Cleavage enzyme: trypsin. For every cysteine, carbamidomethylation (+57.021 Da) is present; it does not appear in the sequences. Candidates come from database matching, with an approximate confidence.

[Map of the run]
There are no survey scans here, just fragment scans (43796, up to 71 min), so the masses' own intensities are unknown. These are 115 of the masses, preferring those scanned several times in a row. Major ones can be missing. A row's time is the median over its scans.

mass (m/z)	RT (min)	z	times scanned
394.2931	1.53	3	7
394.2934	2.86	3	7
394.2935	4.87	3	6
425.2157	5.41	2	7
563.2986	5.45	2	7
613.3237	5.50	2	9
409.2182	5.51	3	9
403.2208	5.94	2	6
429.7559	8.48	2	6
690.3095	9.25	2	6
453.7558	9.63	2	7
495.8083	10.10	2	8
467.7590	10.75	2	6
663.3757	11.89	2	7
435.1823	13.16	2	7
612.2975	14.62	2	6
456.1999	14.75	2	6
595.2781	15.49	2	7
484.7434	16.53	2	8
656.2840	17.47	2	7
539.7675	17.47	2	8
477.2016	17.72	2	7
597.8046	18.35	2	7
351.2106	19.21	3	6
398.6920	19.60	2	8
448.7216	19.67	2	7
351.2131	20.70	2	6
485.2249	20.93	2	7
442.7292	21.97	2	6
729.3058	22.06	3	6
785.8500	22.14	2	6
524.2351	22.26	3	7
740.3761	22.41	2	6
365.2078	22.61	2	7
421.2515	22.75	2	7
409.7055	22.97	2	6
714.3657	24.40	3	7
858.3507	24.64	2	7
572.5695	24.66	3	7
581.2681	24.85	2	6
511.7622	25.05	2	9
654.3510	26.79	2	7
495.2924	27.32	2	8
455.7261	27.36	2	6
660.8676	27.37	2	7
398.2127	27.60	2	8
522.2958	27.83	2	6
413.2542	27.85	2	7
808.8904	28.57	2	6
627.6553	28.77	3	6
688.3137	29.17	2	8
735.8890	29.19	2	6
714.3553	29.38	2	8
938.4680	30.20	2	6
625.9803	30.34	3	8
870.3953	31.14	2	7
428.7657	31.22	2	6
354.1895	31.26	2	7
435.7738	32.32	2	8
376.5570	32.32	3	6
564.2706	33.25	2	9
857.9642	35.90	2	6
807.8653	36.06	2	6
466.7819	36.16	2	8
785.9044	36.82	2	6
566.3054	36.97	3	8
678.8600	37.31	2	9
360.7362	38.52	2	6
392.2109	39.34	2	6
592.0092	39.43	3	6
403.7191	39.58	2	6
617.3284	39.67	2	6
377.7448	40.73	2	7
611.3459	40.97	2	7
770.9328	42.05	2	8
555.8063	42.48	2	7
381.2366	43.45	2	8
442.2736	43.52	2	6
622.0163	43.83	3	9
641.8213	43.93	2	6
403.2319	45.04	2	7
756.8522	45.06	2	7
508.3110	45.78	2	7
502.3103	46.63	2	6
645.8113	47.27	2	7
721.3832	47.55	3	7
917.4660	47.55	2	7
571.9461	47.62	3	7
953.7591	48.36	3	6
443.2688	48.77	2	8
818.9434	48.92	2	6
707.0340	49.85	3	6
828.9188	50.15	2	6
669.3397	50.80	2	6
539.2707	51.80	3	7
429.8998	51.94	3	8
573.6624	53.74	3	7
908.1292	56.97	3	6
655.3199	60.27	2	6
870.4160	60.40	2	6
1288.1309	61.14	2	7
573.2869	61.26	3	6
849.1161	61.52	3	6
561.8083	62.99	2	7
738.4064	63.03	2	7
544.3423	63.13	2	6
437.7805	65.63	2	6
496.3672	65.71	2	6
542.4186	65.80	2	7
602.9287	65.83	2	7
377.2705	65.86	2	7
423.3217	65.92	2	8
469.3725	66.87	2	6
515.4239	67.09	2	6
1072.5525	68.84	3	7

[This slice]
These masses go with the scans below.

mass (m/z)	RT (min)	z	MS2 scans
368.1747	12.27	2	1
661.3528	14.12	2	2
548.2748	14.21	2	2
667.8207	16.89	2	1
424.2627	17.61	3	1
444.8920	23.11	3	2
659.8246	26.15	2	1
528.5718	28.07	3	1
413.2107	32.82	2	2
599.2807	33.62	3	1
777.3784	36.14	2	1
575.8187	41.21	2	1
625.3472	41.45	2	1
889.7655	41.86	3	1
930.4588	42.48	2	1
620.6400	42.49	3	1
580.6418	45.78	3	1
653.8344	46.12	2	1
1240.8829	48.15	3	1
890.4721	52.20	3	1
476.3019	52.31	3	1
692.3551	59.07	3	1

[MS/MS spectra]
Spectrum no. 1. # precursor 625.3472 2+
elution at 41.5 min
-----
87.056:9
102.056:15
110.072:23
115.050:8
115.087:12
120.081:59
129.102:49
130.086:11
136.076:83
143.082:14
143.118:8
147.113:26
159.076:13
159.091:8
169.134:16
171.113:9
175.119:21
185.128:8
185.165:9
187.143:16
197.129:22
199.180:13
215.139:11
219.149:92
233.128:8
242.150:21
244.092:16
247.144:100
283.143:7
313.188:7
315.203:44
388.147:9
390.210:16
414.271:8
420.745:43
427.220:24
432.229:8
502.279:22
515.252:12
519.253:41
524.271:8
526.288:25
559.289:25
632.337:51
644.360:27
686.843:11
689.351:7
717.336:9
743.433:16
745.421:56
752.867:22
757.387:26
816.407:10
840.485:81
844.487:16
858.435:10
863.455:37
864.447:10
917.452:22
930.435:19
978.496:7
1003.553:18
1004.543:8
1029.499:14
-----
Possible sequences:
- VFYPVTEVPAK: confident
Peak labels: [(102.056, "imm E"), (120.081, "imm F"), (129.102, "y1-H2O"), (130.086, "y1-NH3"), (136.076, "imm Y"), (147.113, "y1"), (169.134, "internal PV-CO"), (197.129, "internal PV"), (219.149, "a2"), (247.144, "b2"), (315.203, "y3"), (414.271, "y4"), (420.745, "y8 2+"), (427.220, "internal PVTE"), (502.279, "y9 2+"), (526.288, "y5-NH3"), (644.360, "y6"), (743.433, "y7"), (840.485, "y8"), (1003.553, "y9")]

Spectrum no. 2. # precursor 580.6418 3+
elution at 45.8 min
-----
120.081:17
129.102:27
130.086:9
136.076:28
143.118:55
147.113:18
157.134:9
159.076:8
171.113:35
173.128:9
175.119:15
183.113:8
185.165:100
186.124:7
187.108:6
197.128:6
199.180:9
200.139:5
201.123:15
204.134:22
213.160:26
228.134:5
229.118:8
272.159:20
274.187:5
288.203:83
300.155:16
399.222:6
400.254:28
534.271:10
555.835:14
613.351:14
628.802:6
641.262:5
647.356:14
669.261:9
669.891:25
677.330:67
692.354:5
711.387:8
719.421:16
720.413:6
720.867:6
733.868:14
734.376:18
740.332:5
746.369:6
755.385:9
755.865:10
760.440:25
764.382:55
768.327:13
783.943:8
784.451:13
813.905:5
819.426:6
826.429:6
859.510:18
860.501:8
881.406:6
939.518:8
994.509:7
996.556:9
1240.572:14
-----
Possible sequences:
- IVSGGTDNHLMLVDLR: confident
Peak labels: [(175.119, "y1"), (185.165, "a2"), (213.160, "b2"), (288.203, "y2"), (692.354, "y12 2+"), (720.867, "y13 2+"), (755.385, "y14-H2O 2+"), (755.865, "y14-NH3 2+"), (764.382, "y14 2+"), (859.510, "y7"), (881.406, "b9"), (996.556, "y8")]

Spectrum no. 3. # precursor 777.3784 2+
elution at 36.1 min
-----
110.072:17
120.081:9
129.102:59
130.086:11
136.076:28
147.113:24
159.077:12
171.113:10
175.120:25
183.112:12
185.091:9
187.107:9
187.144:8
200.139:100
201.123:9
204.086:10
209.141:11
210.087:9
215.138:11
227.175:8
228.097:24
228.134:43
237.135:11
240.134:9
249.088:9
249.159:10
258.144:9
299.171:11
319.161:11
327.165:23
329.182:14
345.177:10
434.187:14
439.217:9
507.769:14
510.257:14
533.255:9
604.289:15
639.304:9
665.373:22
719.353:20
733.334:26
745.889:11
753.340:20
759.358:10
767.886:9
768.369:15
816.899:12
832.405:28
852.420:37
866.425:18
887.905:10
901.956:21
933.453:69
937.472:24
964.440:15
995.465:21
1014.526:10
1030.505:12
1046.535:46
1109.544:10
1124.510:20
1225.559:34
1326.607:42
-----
Possible sequences:
- NLTTEEINEAYEK: probable
Peak labels: [(129.102, "y1-H2O"), (130.086, "y1-NH3"), (136.076, "imm Y"), (147.113, "y1"), (200.139, "a2"), (228.134, "b2"), (258.144, "y2-H2O"), (329.182, "b3"), (439.217, "y3"), (510.257, "y4"), (639.304, "y5"), (753.340, "y6"), (768.369, "parent-H2O 2+"), (866.425, "y7"), (995.465, "y8"), (1124.510, "y9"), (1225.559, "y10"), (1326.607, "y11")]

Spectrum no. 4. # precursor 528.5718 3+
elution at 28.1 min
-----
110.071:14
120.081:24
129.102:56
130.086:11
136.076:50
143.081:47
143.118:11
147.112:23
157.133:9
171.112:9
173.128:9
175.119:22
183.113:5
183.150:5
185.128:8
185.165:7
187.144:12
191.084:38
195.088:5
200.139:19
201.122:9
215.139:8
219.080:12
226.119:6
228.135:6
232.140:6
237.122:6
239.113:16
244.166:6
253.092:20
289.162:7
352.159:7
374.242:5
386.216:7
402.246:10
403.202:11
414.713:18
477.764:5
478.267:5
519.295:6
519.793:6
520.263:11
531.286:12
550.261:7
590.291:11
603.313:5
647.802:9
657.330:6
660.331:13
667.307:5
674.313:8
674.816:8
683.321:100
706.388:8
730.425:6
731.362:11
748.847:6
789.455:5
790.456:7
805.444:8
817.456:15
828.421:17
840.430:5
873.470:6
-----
Possible sequences:
- SMADREYAEELNR: probable
Peak labels: [(136.076, "imm Y"), (175.119, "y1"), (191.084, "a2"), (219.080, "b2"), (289.162, "y2"), (402.246, "y3"), (531.286, "y4"), (590.291, "y9 2+"), (647.802, "y10 2+"), (660.331, "y5"), (674.313, "y11-H2O 2+"), (674.816, "y11-NH3 2+"), (683.321, "y11 2+"), (731.362, "y6"), (748.847, "y12 2+")]

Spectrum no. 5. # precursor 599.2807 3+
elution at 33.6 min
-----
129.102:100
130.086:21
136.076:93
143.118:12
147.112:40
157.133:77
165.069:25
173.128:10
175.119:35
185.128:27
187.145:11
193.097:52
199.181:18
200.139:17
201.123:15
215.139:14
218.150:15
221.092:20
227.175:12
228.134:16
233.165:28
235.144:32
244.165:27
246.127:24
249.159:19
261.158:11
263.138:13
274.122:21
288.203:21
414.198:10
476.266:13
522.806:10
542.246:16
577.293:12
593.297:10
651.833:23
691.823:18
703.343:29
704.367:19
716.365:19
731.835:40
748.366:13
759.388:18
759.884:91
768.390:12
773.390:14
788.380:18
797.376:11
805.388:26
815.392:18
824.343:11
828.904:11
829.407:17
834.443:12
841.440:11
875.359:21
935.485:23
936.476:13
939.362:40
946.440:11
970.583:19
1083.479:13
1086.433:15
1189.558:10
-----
Possible sequences:
- GYICIEDNKPDCIAK: confident
Peak labels: [(129.102, "y1-H2O"), (130.086, "y1-NH3"), (136.076, "imm Y"), (147.112, "y1"), (193.097, "a2"), (200.139, "y2-H2O"), (201.123, "y2-NH3"), (218.150, "y2"), (221.092, "b2"), (703.343, "y6"), (731.835, "y12 2+"), (788.380, "y13 2+"), (1189.558, "y10")]

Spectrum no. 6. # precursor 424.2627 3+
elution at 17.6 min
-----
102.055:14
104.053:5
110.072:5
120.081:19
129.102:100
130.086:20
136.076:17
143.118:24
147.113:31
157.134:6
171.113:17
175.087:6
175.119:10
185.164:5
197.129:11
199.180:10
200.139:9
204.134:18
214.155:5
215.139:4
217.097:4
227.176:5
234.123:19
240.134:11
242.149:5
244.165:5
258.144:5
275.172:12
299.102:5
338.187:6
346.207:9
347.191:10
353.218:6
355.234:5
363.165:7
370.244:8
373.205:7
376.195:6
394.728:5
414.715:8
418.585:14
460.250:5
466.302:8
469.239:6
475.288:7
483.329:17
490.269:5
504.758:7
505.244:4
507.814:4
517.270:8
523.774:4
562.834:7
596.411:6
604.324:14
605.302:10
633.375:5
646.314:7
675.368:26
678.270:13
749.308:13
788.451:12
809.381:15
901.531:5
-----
Possible sequences:
- KQLLLAEKAEK: confident
Peak labels: [(102.055, "imm E"), (120.081, "b2-H2O 2+"), (129.102, "y1-H2O"), (130.086, "y1-NH3"), (147.113, "y1"), (240.134, "b2-NH3"), (258.144, "y2-H2O"), (338.187, "y6 2+"), (347.191, "y3"), (353.218, "b3-NH3"), (355.234, "internal QLL"), (370.244, "b3"), (394.728, "y7 2+"), (418.585, "parent-NH3 3+"), (466.302, "b4-NH3"), (475.288, "y4"), (483.329, "b4"), (507.814, "y9 2+"), (562.834, "b10 2+"), (596.411, "b5"), (604.324, "y5"), (675.368, "y6"), (788.451, "y7"), (901.531, "y8")]
Probable co-eluting peptide: NFAKYEGNAAGK/3 at m/z 423.88, with y2 204.134, y3 275.172, y4 346.207, y5 460.250, y6 517.270, y7 646.314, y8 809.381

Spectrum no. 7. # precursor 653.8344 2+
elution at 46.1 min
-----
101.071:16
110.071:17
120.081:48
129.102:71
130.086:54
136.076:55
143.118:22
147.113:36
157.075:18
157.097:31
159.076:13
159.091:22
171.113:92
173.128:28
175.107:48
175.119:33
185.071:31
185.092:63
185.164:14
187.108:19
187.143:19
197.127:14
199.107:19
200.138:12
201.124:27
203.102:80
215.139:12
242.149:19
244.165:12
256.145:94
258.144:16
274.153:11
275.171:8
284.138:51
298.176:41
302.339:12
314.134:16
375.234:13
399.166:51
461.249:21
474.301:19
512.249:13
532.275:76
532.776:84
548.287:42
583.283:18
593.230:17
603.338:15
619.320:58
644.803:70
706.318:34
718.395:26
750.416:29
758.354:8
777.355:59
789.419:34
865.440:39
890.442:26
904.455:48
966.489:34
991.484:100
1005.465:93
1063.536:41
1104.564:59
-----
Possible sequences:
- TTLSDAVASWQK: confident
Peak labels: [(101.071, "imm Q"), (129.102, "y1-H2O"), (130.086, "y1-NH3"), (147.113, "y1"), (159.091, "imm W"), (175.107, "a2"), (185.092, "b2-H2O"), (203.102, "b2"), (258.144, "y2-NH3"), (275.171, "y2"), (298.176, "b3-H2O"), (461.249, "y3"), (548.287, "y4"), (619.320, "y5"), (718.395, "y6"), (789.419, "y7"), (904.455, "y8"), (991.484, "y9"), (1104.564, "y10")]
Probable co-eluting peptide: LGAPTDFEVTVR/2 at m/z 652.84, with b2 171.113, y1 175.119, b3 242.149, y3 375.234, y4 474.301, y6 750.416, y7 865.440, y8 966.489, y9 1063.536

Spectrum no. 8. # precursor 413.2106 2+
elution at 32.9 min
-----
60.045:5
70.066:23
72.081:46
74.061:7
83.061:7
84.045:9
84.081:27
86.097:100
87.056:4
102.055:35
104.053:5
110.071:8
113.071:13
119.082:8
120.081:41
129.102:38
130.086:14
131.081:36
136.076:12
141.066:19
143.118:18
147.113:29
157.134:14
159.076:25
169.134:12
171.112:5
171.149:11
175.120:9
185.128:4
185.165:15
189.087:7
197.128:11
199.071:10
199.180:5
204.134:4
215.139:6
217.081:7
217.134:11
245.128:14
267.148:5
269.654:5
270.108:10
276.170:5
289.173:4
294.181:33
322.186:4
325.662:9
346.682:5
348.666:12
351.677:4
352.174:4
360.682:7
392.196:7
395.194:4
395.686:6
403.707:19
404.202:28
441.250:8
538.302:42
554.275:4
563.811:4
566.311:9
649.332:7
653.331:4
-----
Possible sequences:
- ASEPFFK: probable
Peak labels: [(60.045, "imm S"), (70.066, "imm P"), (84.045, "imm E-H2O"), (84.081, "imm K-NH3"), (102.055, "imm E"), (120.081, "imm F"), (129.102, "y1-H2O"), (130.086, "y1-NH3"), (131.081, "a2"), (141.066, "b2-H2O"), (147.113, "y1"), (159.076, "b2"), (269.654, "y4 2+"), (270.108, "b3-H2O"), (276.170, "y2-H2O"), (294.181, "y2"), (325.662, "y5-NH3 2+"), (392.196, "internal PFF"), (404.202, "parent-H2O 2+"), (441.250, "y3"), (538.302, "y4"), (649.332, "y5-H2O")]

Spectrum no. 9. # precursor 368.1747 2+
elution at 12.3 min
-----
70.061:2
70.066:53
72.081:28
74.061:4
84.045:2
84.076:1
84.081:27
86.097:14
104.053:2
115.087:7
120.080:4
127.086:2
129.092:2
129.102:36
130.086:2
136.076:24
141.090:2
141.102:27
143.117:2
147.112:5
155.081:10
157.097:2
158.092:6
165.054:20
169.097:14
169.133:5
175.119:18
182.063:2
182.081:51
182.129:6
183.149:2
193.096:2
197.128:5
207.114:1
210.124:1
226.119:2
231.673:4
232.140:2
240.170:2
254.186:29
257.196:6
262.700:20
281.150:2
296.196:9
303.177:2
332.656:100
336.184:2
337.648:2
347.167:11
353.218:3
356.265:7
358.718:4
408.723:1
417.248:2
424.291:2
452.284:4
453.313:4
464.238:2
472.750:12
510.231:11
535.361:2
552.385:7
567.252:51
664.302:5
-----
Possible sequences:
- APGYGDR: probable
Peak labels: [(70.066, "imm P"), (127.086, "internal PG-CO"), (136.076, "imm Y"), (141.102, "a2"), (155.081, "internal PG"), (158.092, "y1-NH3"), (169.097, "b2"), (175.119, "y1"), (226.119, "b3"), (332.656, "y6 2+"), (347.167, "y3"), (510.231, "y4"), (567.252, "y5"), (664.302, "y6")]

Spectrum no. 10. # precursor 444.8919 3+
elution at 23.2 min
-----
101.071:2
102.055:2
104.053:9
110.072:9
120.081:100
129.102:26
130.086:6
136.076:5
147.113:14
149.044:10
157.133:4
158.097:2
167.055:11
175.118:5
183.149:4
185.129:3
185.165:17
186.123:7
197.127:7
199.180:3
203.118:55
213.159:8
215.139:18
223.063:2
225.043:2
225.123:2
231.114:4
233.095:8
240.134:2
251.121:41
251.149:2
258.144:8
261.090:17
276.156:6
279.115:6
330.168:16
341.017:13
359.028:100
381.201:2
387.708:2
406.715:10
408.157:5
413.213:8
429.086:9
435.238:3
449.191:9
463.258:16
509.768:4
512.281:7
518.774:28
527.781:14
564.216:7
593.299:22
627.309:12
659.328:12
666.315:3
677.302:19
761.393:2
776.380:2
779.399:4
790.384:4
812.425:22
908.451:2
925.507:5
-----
Possible sequences:
- FMEIGKDVHEK: confident
Peak labels: [(102.055, "imm E"), (104.053, "imm M"), (110.072, "imm H"), (120.081, "imm F"), (129.102, "y1-H2O"), (130.086, "y1-NH3"), (147.113, "y1"), (186.123, "internal GK"), (233.095, "internal ME-CO"), (251.121, "a2"), (258.144, "y2-H2O"), (261.090, "internal ME"), (276.156, "y2"), (279.115, "b2"), (406.715, "y7 2+"), (408.157, "b3"), (413.213, "y3"), (463.258, "y8 2+"), (512.281, "y4"), (518.774, "y9-H2O 2+"), (527.781, "y9 2+"), (593.299, "y10 2+"), (627.309, "y5"), (812.425, "y7"), (925.507, "y8")]

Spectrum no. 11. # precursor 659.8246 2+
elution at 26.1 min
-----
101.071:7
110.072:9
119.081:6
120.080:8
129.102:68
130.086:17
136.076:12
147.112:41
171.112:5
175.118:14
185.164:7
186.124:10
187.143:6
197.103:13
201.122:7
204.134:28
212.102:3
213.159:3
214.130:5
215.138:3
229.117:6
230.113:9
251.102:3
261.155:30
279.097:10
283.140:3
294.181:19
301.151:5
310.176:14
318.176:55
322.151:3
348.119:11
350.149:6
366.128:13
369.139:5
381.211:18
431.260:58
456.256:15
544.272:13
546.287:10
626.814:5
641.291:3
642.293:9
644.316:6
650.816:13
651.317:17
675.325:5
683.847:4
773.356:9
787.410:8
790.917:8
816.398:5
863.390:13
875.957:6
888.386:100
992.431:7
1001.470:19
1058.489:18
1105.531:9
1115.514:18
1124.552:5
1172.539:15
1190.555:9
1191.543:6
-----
Possible sequences:
- GRIEGMEDIGGGK: confident
Peak labels: [(129.102, "y1-H2O"), (130.086, "y1-NH3"), (147.112, "y1"), (171.112, "internal IG"), (186.124, "y2-H2O"), (197.103, "b2-NH3"), (201.122, "internal DI-CO"), (204.134, "y2"), (214.130, "b2"), (229.117, "internal DI"), (261.155, "y3"), (301.151, "y4-NH3"), (318.176, "y4"), (431.260, "y5"), (456.256, "b4"), (546.287, "y6"), (644.316, "b6"), (650.816, "parent-H2O 2+"), (651.317, "parent-H2O 2+ M+1"), (675.325, "y7"), (773.356, "b7"), (863.390, "y9"), (888.386, "b8"), (992.431, "y10"), (1001.470, "b9"), (1058.489, "b10"), (1115.514, "b11"), (1172.539, "b12")]

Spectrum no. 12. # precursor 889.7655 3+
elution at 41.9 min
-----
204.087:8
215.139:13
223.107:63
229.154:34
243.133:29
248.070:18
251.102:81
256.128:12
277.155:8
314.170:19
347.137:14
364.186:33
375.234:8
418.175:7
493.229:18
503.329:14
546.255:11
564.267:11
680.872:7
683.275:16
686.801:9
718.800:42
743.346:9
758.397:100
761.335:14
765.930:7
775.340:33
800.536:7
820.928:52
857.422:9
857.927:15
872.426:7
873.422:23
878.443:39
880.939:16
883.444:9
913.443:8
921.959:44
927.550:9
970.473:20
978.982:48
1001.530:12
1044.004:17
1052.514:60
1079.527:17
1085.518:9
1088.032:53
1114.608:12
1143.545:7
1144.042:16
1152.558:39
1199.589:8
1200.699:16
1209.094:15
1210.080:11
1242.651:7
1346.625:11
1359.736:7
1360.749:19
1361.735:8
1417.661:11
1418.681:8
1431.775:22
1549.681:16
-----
Possible sequences:
- SYLEAFNSN[+0.9840]GNNLQLKDPTCRPK: confident
Peak labels: [(215.139, "internal LE-CO"), (223.107, "a2"), (243.133, "internal LE"), (251.102, "b2"), (277.155, "internal YL"), (314.170, "internal LEA"), (364.186, "b3"), (493.229, "b4"), (546.255, "b5-H2O"), (564.267, "b5"), (758.397, "y6"), (820.928, "y14 2+"), (873.422, "y7"), (878.443, "y15 2+"), (913.443, "y16-NH3 2+"), (921.959, "y16 2+"), (970.473, "y17-NH3 2+"), (978.982, "y17 2+"), (1044.004, "y18-NH3 2+"), (1052.514, "y18 2+"), (1079.527, "y19-NH3 2+"), (1088.032, "y19 2+"), (1114.608, "y9"), (1143.545, "y20-H2O 2+"), (1144.042, "y20-NH3 2+"), (1152.558, "y20 2+"), (1209.094, "y21 2+"), (1242.651, "y10")]

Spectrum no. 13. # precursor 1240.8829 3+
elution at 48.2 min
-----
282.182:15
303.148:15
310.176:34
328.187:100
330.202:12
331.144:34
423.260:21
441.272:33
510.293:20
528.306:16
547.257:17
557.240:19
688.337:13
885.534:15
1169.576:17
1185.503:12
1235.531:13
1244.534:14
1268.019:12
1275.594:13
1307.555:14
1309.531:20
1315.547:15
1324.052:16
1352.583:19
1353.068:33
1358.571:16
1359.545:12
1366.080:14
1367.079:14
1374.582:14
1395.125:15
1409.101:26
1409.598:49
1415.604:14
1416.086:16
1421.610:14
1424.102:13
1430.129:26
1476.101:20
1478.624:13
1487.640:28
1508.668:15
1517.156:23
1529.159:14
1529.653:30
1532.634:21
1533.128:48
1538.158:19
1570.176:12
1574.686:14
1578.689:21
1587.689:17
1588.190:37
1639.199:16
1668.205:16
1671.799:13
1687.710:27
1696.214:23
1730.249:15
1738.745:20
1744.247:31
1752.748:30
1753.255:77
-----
Possible sequences:
- EVVLSCPNGGSLTHTYTHIESCQCQDTVCGLPT: probable
Peak labels: [(310.176, "b3-H2O"), (328.187, "b3"), (330.202, "y3"), (331.144, "internal CGL"), (423.260, "b4-H2O"), (441.272, "b4"), (510.293, "b5-H2O"), (528.306, "b5"), (547.257, "y5"), (688.337, "b6"), (1366.080, "b24 2+"), (1374.582, "y24-NH3 2+"), (1421.610, "b25-NH3 2+"), (1430.129, "b25 2+"), (1478.624, "b26-H2O 2+"), (1487.640, "b26 2+"), (1508.668, "y27-NH3 2+"), (1517.156, "y27 2+"), (1529.159, "b27-H2O 2+"), (1529.653, "b27-NH3 2+"), (1538.158, "b27 2+"), (1578.689, "b28-H2O 2+"), (1587.689, "b28 2+"), (1588.190, "y28-H2O 2+"), (1687.710, "b30-NH3 2+"), (1696.214, "b30 2+"), (1744.247, "b31-NH3 2+"), (1752.748, "b31 2+"), (1753.255, "b31 2+ M+1")]

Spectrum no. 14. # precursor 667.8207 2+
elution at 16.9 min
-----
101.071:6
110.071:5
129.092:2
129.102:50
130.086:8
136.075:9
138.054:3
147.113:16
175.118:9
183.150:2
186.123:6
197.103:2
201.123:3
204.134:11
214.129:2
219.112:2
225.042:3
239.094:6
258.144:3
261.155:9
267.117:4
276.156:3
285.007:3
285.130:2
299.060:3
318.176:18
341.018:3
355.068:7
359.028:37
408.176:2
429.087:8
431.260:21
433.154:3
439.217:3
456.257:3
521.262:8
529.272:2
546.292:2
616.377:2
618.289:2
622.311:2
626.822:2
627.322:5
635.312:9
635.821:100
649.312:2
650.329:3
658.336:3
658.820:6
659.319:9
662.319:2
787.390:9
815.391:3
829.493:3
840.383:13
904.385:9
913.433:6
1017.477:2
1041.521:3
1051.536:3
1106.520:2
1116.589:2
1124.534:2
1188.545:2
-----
Compared with scan 11, the neutral mass is about 15.99 Da heavier. The peaks in common include scan 11's b2, b4, y1, y2, y3, y4, y5 and y6. Moved by the same mass: that scan's b8 to 904.385, b9 to 1017.477, b12 to 1188.545.
Possible sequences:
- GRIEGM[+15.9949]EDIGGGK: confident
Peak labels: [(129.102, "y1-H2O"), (130.086, "y1-NH3"), (147.113, "y1"), (186.123, "y2-H2O"), (197.103, "b2-NH3"), (204.134, "y2"), (214.129, "b2"), (261.155, "y3"), (318.176, "y4"), (431.260, "y5"), (456.257, "b4"), (546.292, "y6"), (635.821, "parent-CH4SO 2+"), (658.820, "parent-H2O 2+"), (659.319, "parent-NH3 2+"), (815.391, "y9-CH4SO"), (840.383, "b8-CH4SO"), (904.385, "b8"), (1017.477, "b9"), (1124.534, "b12-CH4SO"), (1188.545, "b12")]

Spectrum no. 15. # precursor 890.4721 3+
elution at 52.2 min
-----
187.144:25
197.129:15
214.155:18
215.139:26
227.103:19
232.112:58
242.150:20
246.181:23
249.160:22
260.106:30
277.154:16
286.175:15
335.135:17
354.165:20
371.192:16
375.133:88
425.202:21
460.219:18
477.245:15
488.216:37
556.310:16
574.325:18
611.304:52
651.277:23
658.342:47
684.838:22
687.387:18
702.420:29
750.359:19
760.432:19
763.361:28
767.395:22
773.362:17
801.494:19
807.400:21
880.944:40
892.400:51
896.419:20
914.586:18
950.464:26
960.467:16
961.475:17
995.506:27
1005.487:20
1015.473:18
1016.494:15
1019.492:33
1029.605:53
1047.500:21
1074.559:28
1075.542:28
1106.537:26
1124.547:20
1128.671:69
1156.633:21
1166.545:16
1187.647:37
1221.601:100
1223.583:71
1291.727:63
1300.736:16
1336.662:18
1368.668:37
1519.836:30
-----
Possible sequences:
- GNYALGIKEQLIFPEVEYDKVDK picked at isotope +1: probable
Peak labels: [(242.150, "internal ALG"), (335.135, "b3"), (371.192, "internal EQL"), (611.304, "y10 2+"), (684.838, "y11 2+"), (767.395, "y6"), (995.506, "y8"), (1074.559, "b10"), (1106.537, "y9-H2O"), (1124.547, "y9"), (1187.647, "b11"), (1221.601, "y10"), (1300.736, "b12"), (1368.668, "y11")]

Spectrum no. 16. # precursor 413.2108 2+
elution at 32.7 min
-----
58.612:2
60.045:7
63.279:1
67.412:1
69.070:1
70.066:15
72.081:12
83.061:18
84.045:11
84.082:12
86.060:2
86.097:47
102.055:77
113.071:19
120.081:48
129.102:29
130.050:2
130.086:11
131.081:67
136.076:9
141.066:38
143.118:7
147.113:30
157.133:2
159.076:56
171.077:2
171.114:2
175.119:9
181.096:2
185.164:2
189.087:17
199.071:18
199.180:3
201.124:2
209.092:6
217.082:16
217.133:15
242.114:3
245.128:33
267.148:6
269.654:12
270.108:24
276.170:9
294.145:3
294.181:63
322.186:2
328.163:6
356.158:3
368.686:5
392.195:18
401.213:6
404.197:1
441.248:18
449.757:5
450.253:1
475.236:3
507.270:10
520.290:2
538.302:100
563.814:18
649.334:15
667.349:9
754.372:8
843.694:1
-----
The same precursor as scan 8 and at about the same time. Shared peaks include that scan's b2, y1, y2, y3, y4 and y4 2+.
Possible sequences:
- ASEPFFK: probable
Peak labels: [(60.045, "imm S"), (70.066, "imm P"), (84.045, "imm E-H2O"), (84.082, "imm K-NH3"), (102.055, "imm E"), (120.081, "imm F"), (129.102, "y1-H2O"), (130.086, "y1-NH3"), (131.081, "a2"), (141.066, "b2-H2O"), (147.113, "y1"), (159.076, "b2"), (189.087, "internal SE-CO"), (199.071, "internal SE-H2O"), (217.082, "internal SE"), (217.133, "internal PF-CO"), (245.128, "internal PF"), (269.654, "y4 2+"), (270.108, "b3-H2O"), (276.170, "y2-H2O"), (294.181, "y2"), (368.686, "y6-H2O 2+"), (392.195, "internal PFF"), (441.248, "y3"), (520.290, "y4-H2O"), (538.302, "y4"), (649.334, "y5-H2O"), (667.349, "y5"), (754.372, "y6")]

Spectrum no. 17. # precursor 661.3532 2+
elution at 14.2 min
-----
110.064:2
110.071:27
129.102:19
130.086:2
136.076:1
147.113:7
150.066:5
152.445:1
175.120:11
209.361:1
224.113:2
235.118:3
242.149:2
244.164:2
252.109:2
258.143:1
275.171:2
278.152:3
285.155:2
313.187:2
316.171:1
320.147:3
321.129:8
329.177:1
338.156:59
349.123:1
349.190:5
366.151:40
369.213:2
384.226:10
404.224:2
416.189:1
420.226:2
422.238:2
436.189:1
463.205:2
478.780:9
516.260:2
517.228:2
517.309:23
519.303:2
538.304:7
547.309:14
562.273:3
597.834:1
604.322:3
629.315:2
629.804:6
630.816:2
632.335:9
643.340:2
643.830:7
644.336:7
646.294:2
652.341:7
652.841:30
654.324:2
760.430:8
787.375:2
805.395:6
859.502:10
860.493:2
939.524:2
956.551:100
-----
Possible sequences:
- GGNHPVKDLATGR: confident
Peak labels: [(110.071, "imm H"), (175.120, "y1"), (224.113, "internal NH-CO"), (235.118, "internal HP"), (252.109, "internal NH"), (338.156, "a4"), (349.123, "b4-NH3"), (366.151, "b4"), (404.224, "y4"), (463.205, "b5"), (478.780, "y9 2+"), (517.309, "y5"), (538.304, "y10-H2O 2+"), (547.309, "y10 2+"), (562.273, "b6"), (632.335, "y6"), (652.341, "parent-H2O 2+"), (652.841, "parent-NH3 2+"), (760.430, "y7"), (805.395, "b8"), (859.502, "y8"), (939.524, "y9-NH3"), (956.551, "y9")]

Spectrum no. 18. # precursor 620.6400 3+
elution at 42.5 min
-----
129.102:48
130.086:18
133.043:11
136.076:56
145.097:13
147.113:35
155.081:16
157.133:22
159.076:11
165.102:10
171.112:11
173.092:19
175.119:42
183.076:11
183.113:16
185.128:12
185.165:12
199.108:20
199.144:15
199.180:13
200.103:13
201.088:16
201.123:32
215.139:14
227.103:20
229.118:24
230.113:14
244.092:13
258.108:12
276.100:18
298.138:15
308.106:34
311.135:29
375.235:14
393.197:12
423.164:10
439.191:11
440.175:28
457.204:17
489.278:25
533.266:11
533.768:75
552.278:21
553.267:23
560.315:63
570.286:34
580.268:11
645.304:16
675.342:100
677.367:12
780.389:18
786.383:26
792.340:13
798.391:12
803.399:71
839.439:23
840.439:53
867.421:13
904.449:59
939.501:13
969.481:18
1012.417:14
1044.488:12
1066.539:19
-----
Possible sequences:
- QAQEILDSATQDANSIR: confident
Peak labels: [(145.097, "internal AT-CO"), (155.081, "internal AT-H2O"), (159.076, "internal SA"), (173.092, "internal AT"), (175.119, "y1"), (183.076, "b2-NH3"), (183.113, "internal SI-H2O"), (200.103, "b2"), (201.123, "internal SI"), (229.118, "internal LD"), (230.113, "internal TQ"), (244.092, "internal QD"), (258.108, "internal QE"), (311.135, "b3-NH3"), (375.235, "y3"), (393.197, "y7-H2O 2+"), (439.191, "b4-H2O"), (440.175, "b4-NH3"), (457.204, "b4"), (489.278, "y4"), (552.278, "b5-H2O"), (553.267, "b5-NH3"), (560.315, "y5"), (570.286, "b5"), (580.268, "y11-H2O 2+"), (675.342, "y6"), (780.389, "b7-H2O"), (803.399, "y7"), (867.421, "b8-H2O"), (904.449, "y8")]

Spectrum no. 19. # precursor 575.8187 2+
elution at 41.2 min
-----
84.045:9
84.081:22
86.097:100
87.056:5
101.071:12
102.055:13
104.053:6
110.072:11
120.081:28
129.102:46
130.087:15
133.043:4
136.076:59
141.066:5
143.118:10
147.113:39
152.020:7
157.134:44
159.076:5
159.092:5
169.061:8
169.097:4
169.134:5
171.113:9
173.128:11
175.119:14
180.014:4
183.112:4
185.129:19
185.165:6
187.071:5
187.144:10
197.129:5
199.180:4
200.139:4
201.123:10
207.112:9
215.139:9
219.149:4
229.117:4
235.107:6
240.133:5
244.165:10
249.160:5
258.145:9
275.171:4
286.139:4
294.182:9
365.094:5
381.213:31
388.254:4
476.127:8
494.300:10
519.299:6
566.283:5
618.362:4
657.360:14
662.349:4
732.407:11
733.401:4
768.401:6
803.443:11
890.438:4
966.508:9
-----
Possible sequences:
- ALYANVMLQK: confident
Peak labels: [(84.045, "imm Q-NH3"), (84.081, "imm K-NH3"), (86.097, "imm L/I"), (87.056, "imm N"), (101.071, "imm Q"), (104.053, "imm M"), (129.102, "y1-H2O"), (130.087, "y1-NH3"), (136.076, "imm Y"), (147.113, "y1"), (157.134, "a2"), (185.129, "b2"), (207.112, "internal YA-CO"), (235.107, "internal YA"), (258.145, "y2-NH3"), (275.171, "y2"), (388.254, "y3"), (519.299, "y4"), (618.362, "y5"), (732.407, "y6"), (803.443, "y7"), (966.508, "y8")]

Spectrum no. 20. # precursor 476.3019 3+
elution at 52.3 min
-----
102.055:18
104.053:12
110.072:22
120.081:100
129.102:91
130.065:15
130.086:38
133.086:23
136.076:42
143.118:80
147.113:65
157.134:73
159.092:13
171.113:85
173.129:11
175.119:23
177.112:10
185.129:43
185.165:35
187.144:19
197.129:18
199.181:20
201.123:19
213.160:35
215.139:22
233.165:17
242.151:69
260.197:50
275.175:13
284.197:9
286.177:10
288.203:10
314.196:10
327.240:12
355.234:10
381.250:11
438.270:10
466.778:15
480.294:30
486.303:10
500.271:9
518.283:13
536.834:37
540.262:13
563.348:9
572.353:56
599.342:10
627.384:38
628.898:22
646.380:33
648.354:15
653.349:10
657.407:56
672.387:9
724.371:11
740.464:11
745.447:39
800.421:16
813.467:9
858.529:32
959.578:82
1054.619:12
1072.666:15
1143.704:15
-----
Possible sequences:
- LGLALTLVKEELK: confident
Peak labels: [(102.055, "imm E"), (129.102, "y1-H2O"), (130.086, "y1-NH3"), (143.118, "a2"), (147.113, "y1"), (157.134, "internal LA-CO"), (171.113, "b2"), (185.129, "internal LA"), (185.165, "internal LV-CO"), (187.144, "internal LT-CO"), (197.129, "internal LT-H2O"), (213.160, "internal LV"), (215.139, "internal LT"), (242.151, "internal GLA"), (260.197, "y2"), (284.197, "b3"), (286.177, "internal ALT"), (327.240, "a4"), (355.234, "b4"), (480.294, "y8 2+"), (500.271, "y4-H2O"), (518.283, "y4"), (536.834, "y9 2+"), (563.348, "y10-H2O 2+"), (572.353, "y10 2+"), (628.898, "y11 2+"), (646.380, "y5"), (657.407, "y12 2+"), (745.447, "y6"), (858.529, "y7"), (959.578, "y8"), (1072.666, "y9"), (1143.704, "y10")]

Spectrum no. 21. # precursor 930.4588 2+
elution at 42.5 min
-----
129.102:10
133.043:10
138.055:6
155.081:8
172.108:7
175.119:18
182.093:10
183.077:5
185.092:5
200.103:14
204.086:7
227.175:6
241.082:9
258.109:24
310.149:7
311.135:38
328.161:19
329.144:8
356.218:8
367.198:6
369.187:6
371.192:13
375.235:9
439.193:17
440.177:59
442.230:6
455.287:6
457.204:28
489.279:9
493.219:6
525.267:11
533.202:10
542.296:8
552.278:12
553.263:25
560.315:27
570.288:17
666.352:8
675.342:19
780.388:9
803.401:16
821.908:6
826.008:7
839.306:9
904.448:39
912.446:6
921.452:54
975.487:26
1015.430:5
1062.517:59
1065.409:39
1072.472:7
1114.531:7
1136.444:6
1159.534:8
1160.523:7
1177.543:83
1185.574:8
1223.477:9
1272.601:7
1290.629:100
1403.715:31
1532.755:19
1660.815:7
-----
The same neutral mass as scan 18, at another charge and at about the same time. Shared peaks include scan 18's b5, y1, y3, y4, y5, y6, y7 and y8.
Possible sequences:
- QAQEILDSATQDANSIR: confident
Peak labels: [(172.108, "a2"), (175.119, "y1"), (182.093, "b2-H2O"), (183.077, "b2-NH3"), (200.103, "b2"), (227.175, "internal IL"), (258.109, "internal QE"), (310.149, "b3-H2O"), (311.135, "b3-NH3"), (328.161, "b3"), (329.144, "internal AQE"), (356.218, "internal EIL"), (371.192, "internal QEI"), (375.235, "y3"), (439.193, "b4-H2O"), (440.177, "b4-NH3"), (442.230, "internal AQEI"), (457.204, "b4"), (489.279, "y4"), (542.296, "a5"), (552.278, "b5-H2O"), (553.263, "b5-NH3"), (560.315, "y5"), (570.288, "b5"), (666.352, "b6-NH3"), (675.342, "y6"), (780.388, "b7-H2O"), (803.401, "y7"), (821.908, "y15-H2O 2+"), (904.448, "y8"), (921.452, "parent-H2O 2+"), (975.487, "y9"), (1062.517, "y10"), (1159.534, "y11-H2O"), (1160.523, "y11-NH3"), (1177.543, "y11"), (1185.574, "b11"), (1290.629, "y12"), (1403.715, "y13"), (1532.755, "y14"), (1660.815, "y15")]

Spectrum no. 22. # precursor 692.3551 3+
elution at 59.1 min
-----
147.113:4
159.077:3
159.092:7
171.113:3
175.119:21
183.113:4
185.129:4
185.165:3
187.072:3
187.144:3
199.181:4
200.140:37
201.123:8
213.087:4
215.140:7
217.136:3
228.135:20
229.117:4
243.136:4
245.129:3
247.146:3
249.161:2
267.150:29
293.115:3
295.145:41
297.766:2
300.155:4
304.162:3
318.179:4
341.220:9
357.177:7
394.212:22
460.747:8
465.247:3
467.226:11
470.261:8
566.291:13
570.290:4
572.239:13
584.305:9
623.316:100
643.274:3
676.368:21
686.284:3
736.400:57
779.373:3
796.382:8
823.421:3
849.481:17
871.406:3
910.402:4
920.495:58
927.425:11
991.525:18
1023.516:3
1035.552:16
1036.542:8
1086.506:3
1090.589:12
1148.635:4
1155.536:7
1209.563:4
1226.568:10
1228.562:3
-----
Possible sequences:
- NILENPDMLDALIGVYER: confident
Peak labels: [(159.077, "internal DA-CO"), (171.113, "internal IG"), (175.119, "y1"), (185.129, "internal AL"), (187.072, "internal DA"), (200.140, "a2"), (201.123, "internal LD-CO"), (213.087, "internal PD"), (215.140, "internal LE-CO"), (228.135, "b2"), (229.117, "internal LD"), (243.136, "internal LE"), (293.115, "internal YE"), (300.155, "internal LDA"), (304.162, "y2"), (341.220, "b3"), (357.177, "internal LEN"), (467.226, "y3"), (470.261, "b4"), (566.291, "y4"), (572.239, "internal PDMLD"), (584.305, "b5"), (623.316, "y5"), (643.274, "internal PDMLDA"), (736.400, "y6"), (796.382, "b7"), (849.481, "y7"), (910.402, "b8-NH3"), (927.425, "b8"), (1035.552, "y9"), (1148.635, "y10"), (1155.536, "b10"), (1226.568, "b11")]

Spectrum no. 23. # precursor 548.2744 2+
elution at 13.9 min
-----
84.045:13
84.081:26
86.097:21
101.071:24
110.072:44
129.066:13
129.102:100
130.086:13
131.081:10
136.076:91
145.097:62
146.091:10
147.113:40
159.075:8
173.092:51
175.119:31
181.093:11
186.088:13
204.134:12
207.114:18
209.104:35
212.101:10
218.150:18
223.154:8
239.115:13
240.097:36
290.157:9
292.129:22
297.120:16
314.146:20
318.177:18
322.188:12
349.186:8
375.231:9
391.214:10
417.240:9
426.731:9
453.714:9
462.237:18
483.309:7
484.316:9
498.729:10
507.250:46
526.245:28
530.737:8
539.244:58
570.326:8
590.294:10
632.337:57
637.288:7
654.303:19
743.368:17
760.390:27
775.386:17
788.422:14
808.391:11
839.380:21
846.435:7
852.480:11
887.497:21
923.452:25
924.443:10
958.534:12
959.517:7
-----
Possible sequences:
- TAYQSQVNGK: confident
Peak labels: [(84.045, "imm Q-NH3"), (84.081, "imm K-NH3"), (101.071, "imm Q"), (129.102, "y1-H2O"), (130.086, "y1-NH3"), (136.076, "imm Y"), (145.097, "a2"), (147.113, "y1"), (173.092, "b2"), (204.134, "y2"), (318.177, "y3"), (462.237, "y8 2+"), (632.337, "y6"), (743.368, "y7-NH3"), (760.390, "y7"), (923.452, "y8")]

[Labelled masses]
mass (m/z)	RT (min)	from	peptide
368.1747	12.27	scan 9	APGYGDR
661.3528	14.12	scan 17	GGNHPVKDLATGR
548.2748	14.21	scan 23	TAYQSQVNGK
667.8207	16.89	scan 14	GRIEGM[+15.9949]EDIGGGK
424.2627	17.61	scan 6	KQLLLAEKAEK
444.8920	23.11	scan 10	FMEIGKDVHEK
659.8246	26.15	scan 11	GRIEGMEDIGGGK
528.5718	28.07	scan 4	SMADREYAEELNR
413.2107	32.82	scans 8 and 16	ASEPFFK
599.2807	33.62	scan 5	GYICIEDNKPDCIAK
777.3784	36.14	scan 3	NLTTEEINEAYEK
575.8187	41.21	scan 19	ALYANVMLQK
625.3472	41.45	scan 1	VFYPVTEVPAK
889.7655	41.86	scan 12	SYLEAFNSN[+0.9840]GNNLQLKDPTCRPK
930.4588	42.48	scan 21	QAQEILDSATQDANSIR
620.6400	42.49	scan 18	QAQEILDSATQDANSIR
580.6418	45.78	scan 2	IVSGGTDNHLMLVDLR
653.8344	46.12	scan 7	TTLSDAVASWQK
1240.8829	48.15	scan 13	EVVLSCPNGGSLTHTYTHIESCQCQDTVCGLPT
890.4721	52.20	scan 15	GNYALGIKEQLIFPEVEYDKVDK picked at isotope +1
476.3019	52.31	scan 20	LGLALTLVKEELK
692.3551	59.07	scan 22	NILENPDMLDALIGVYER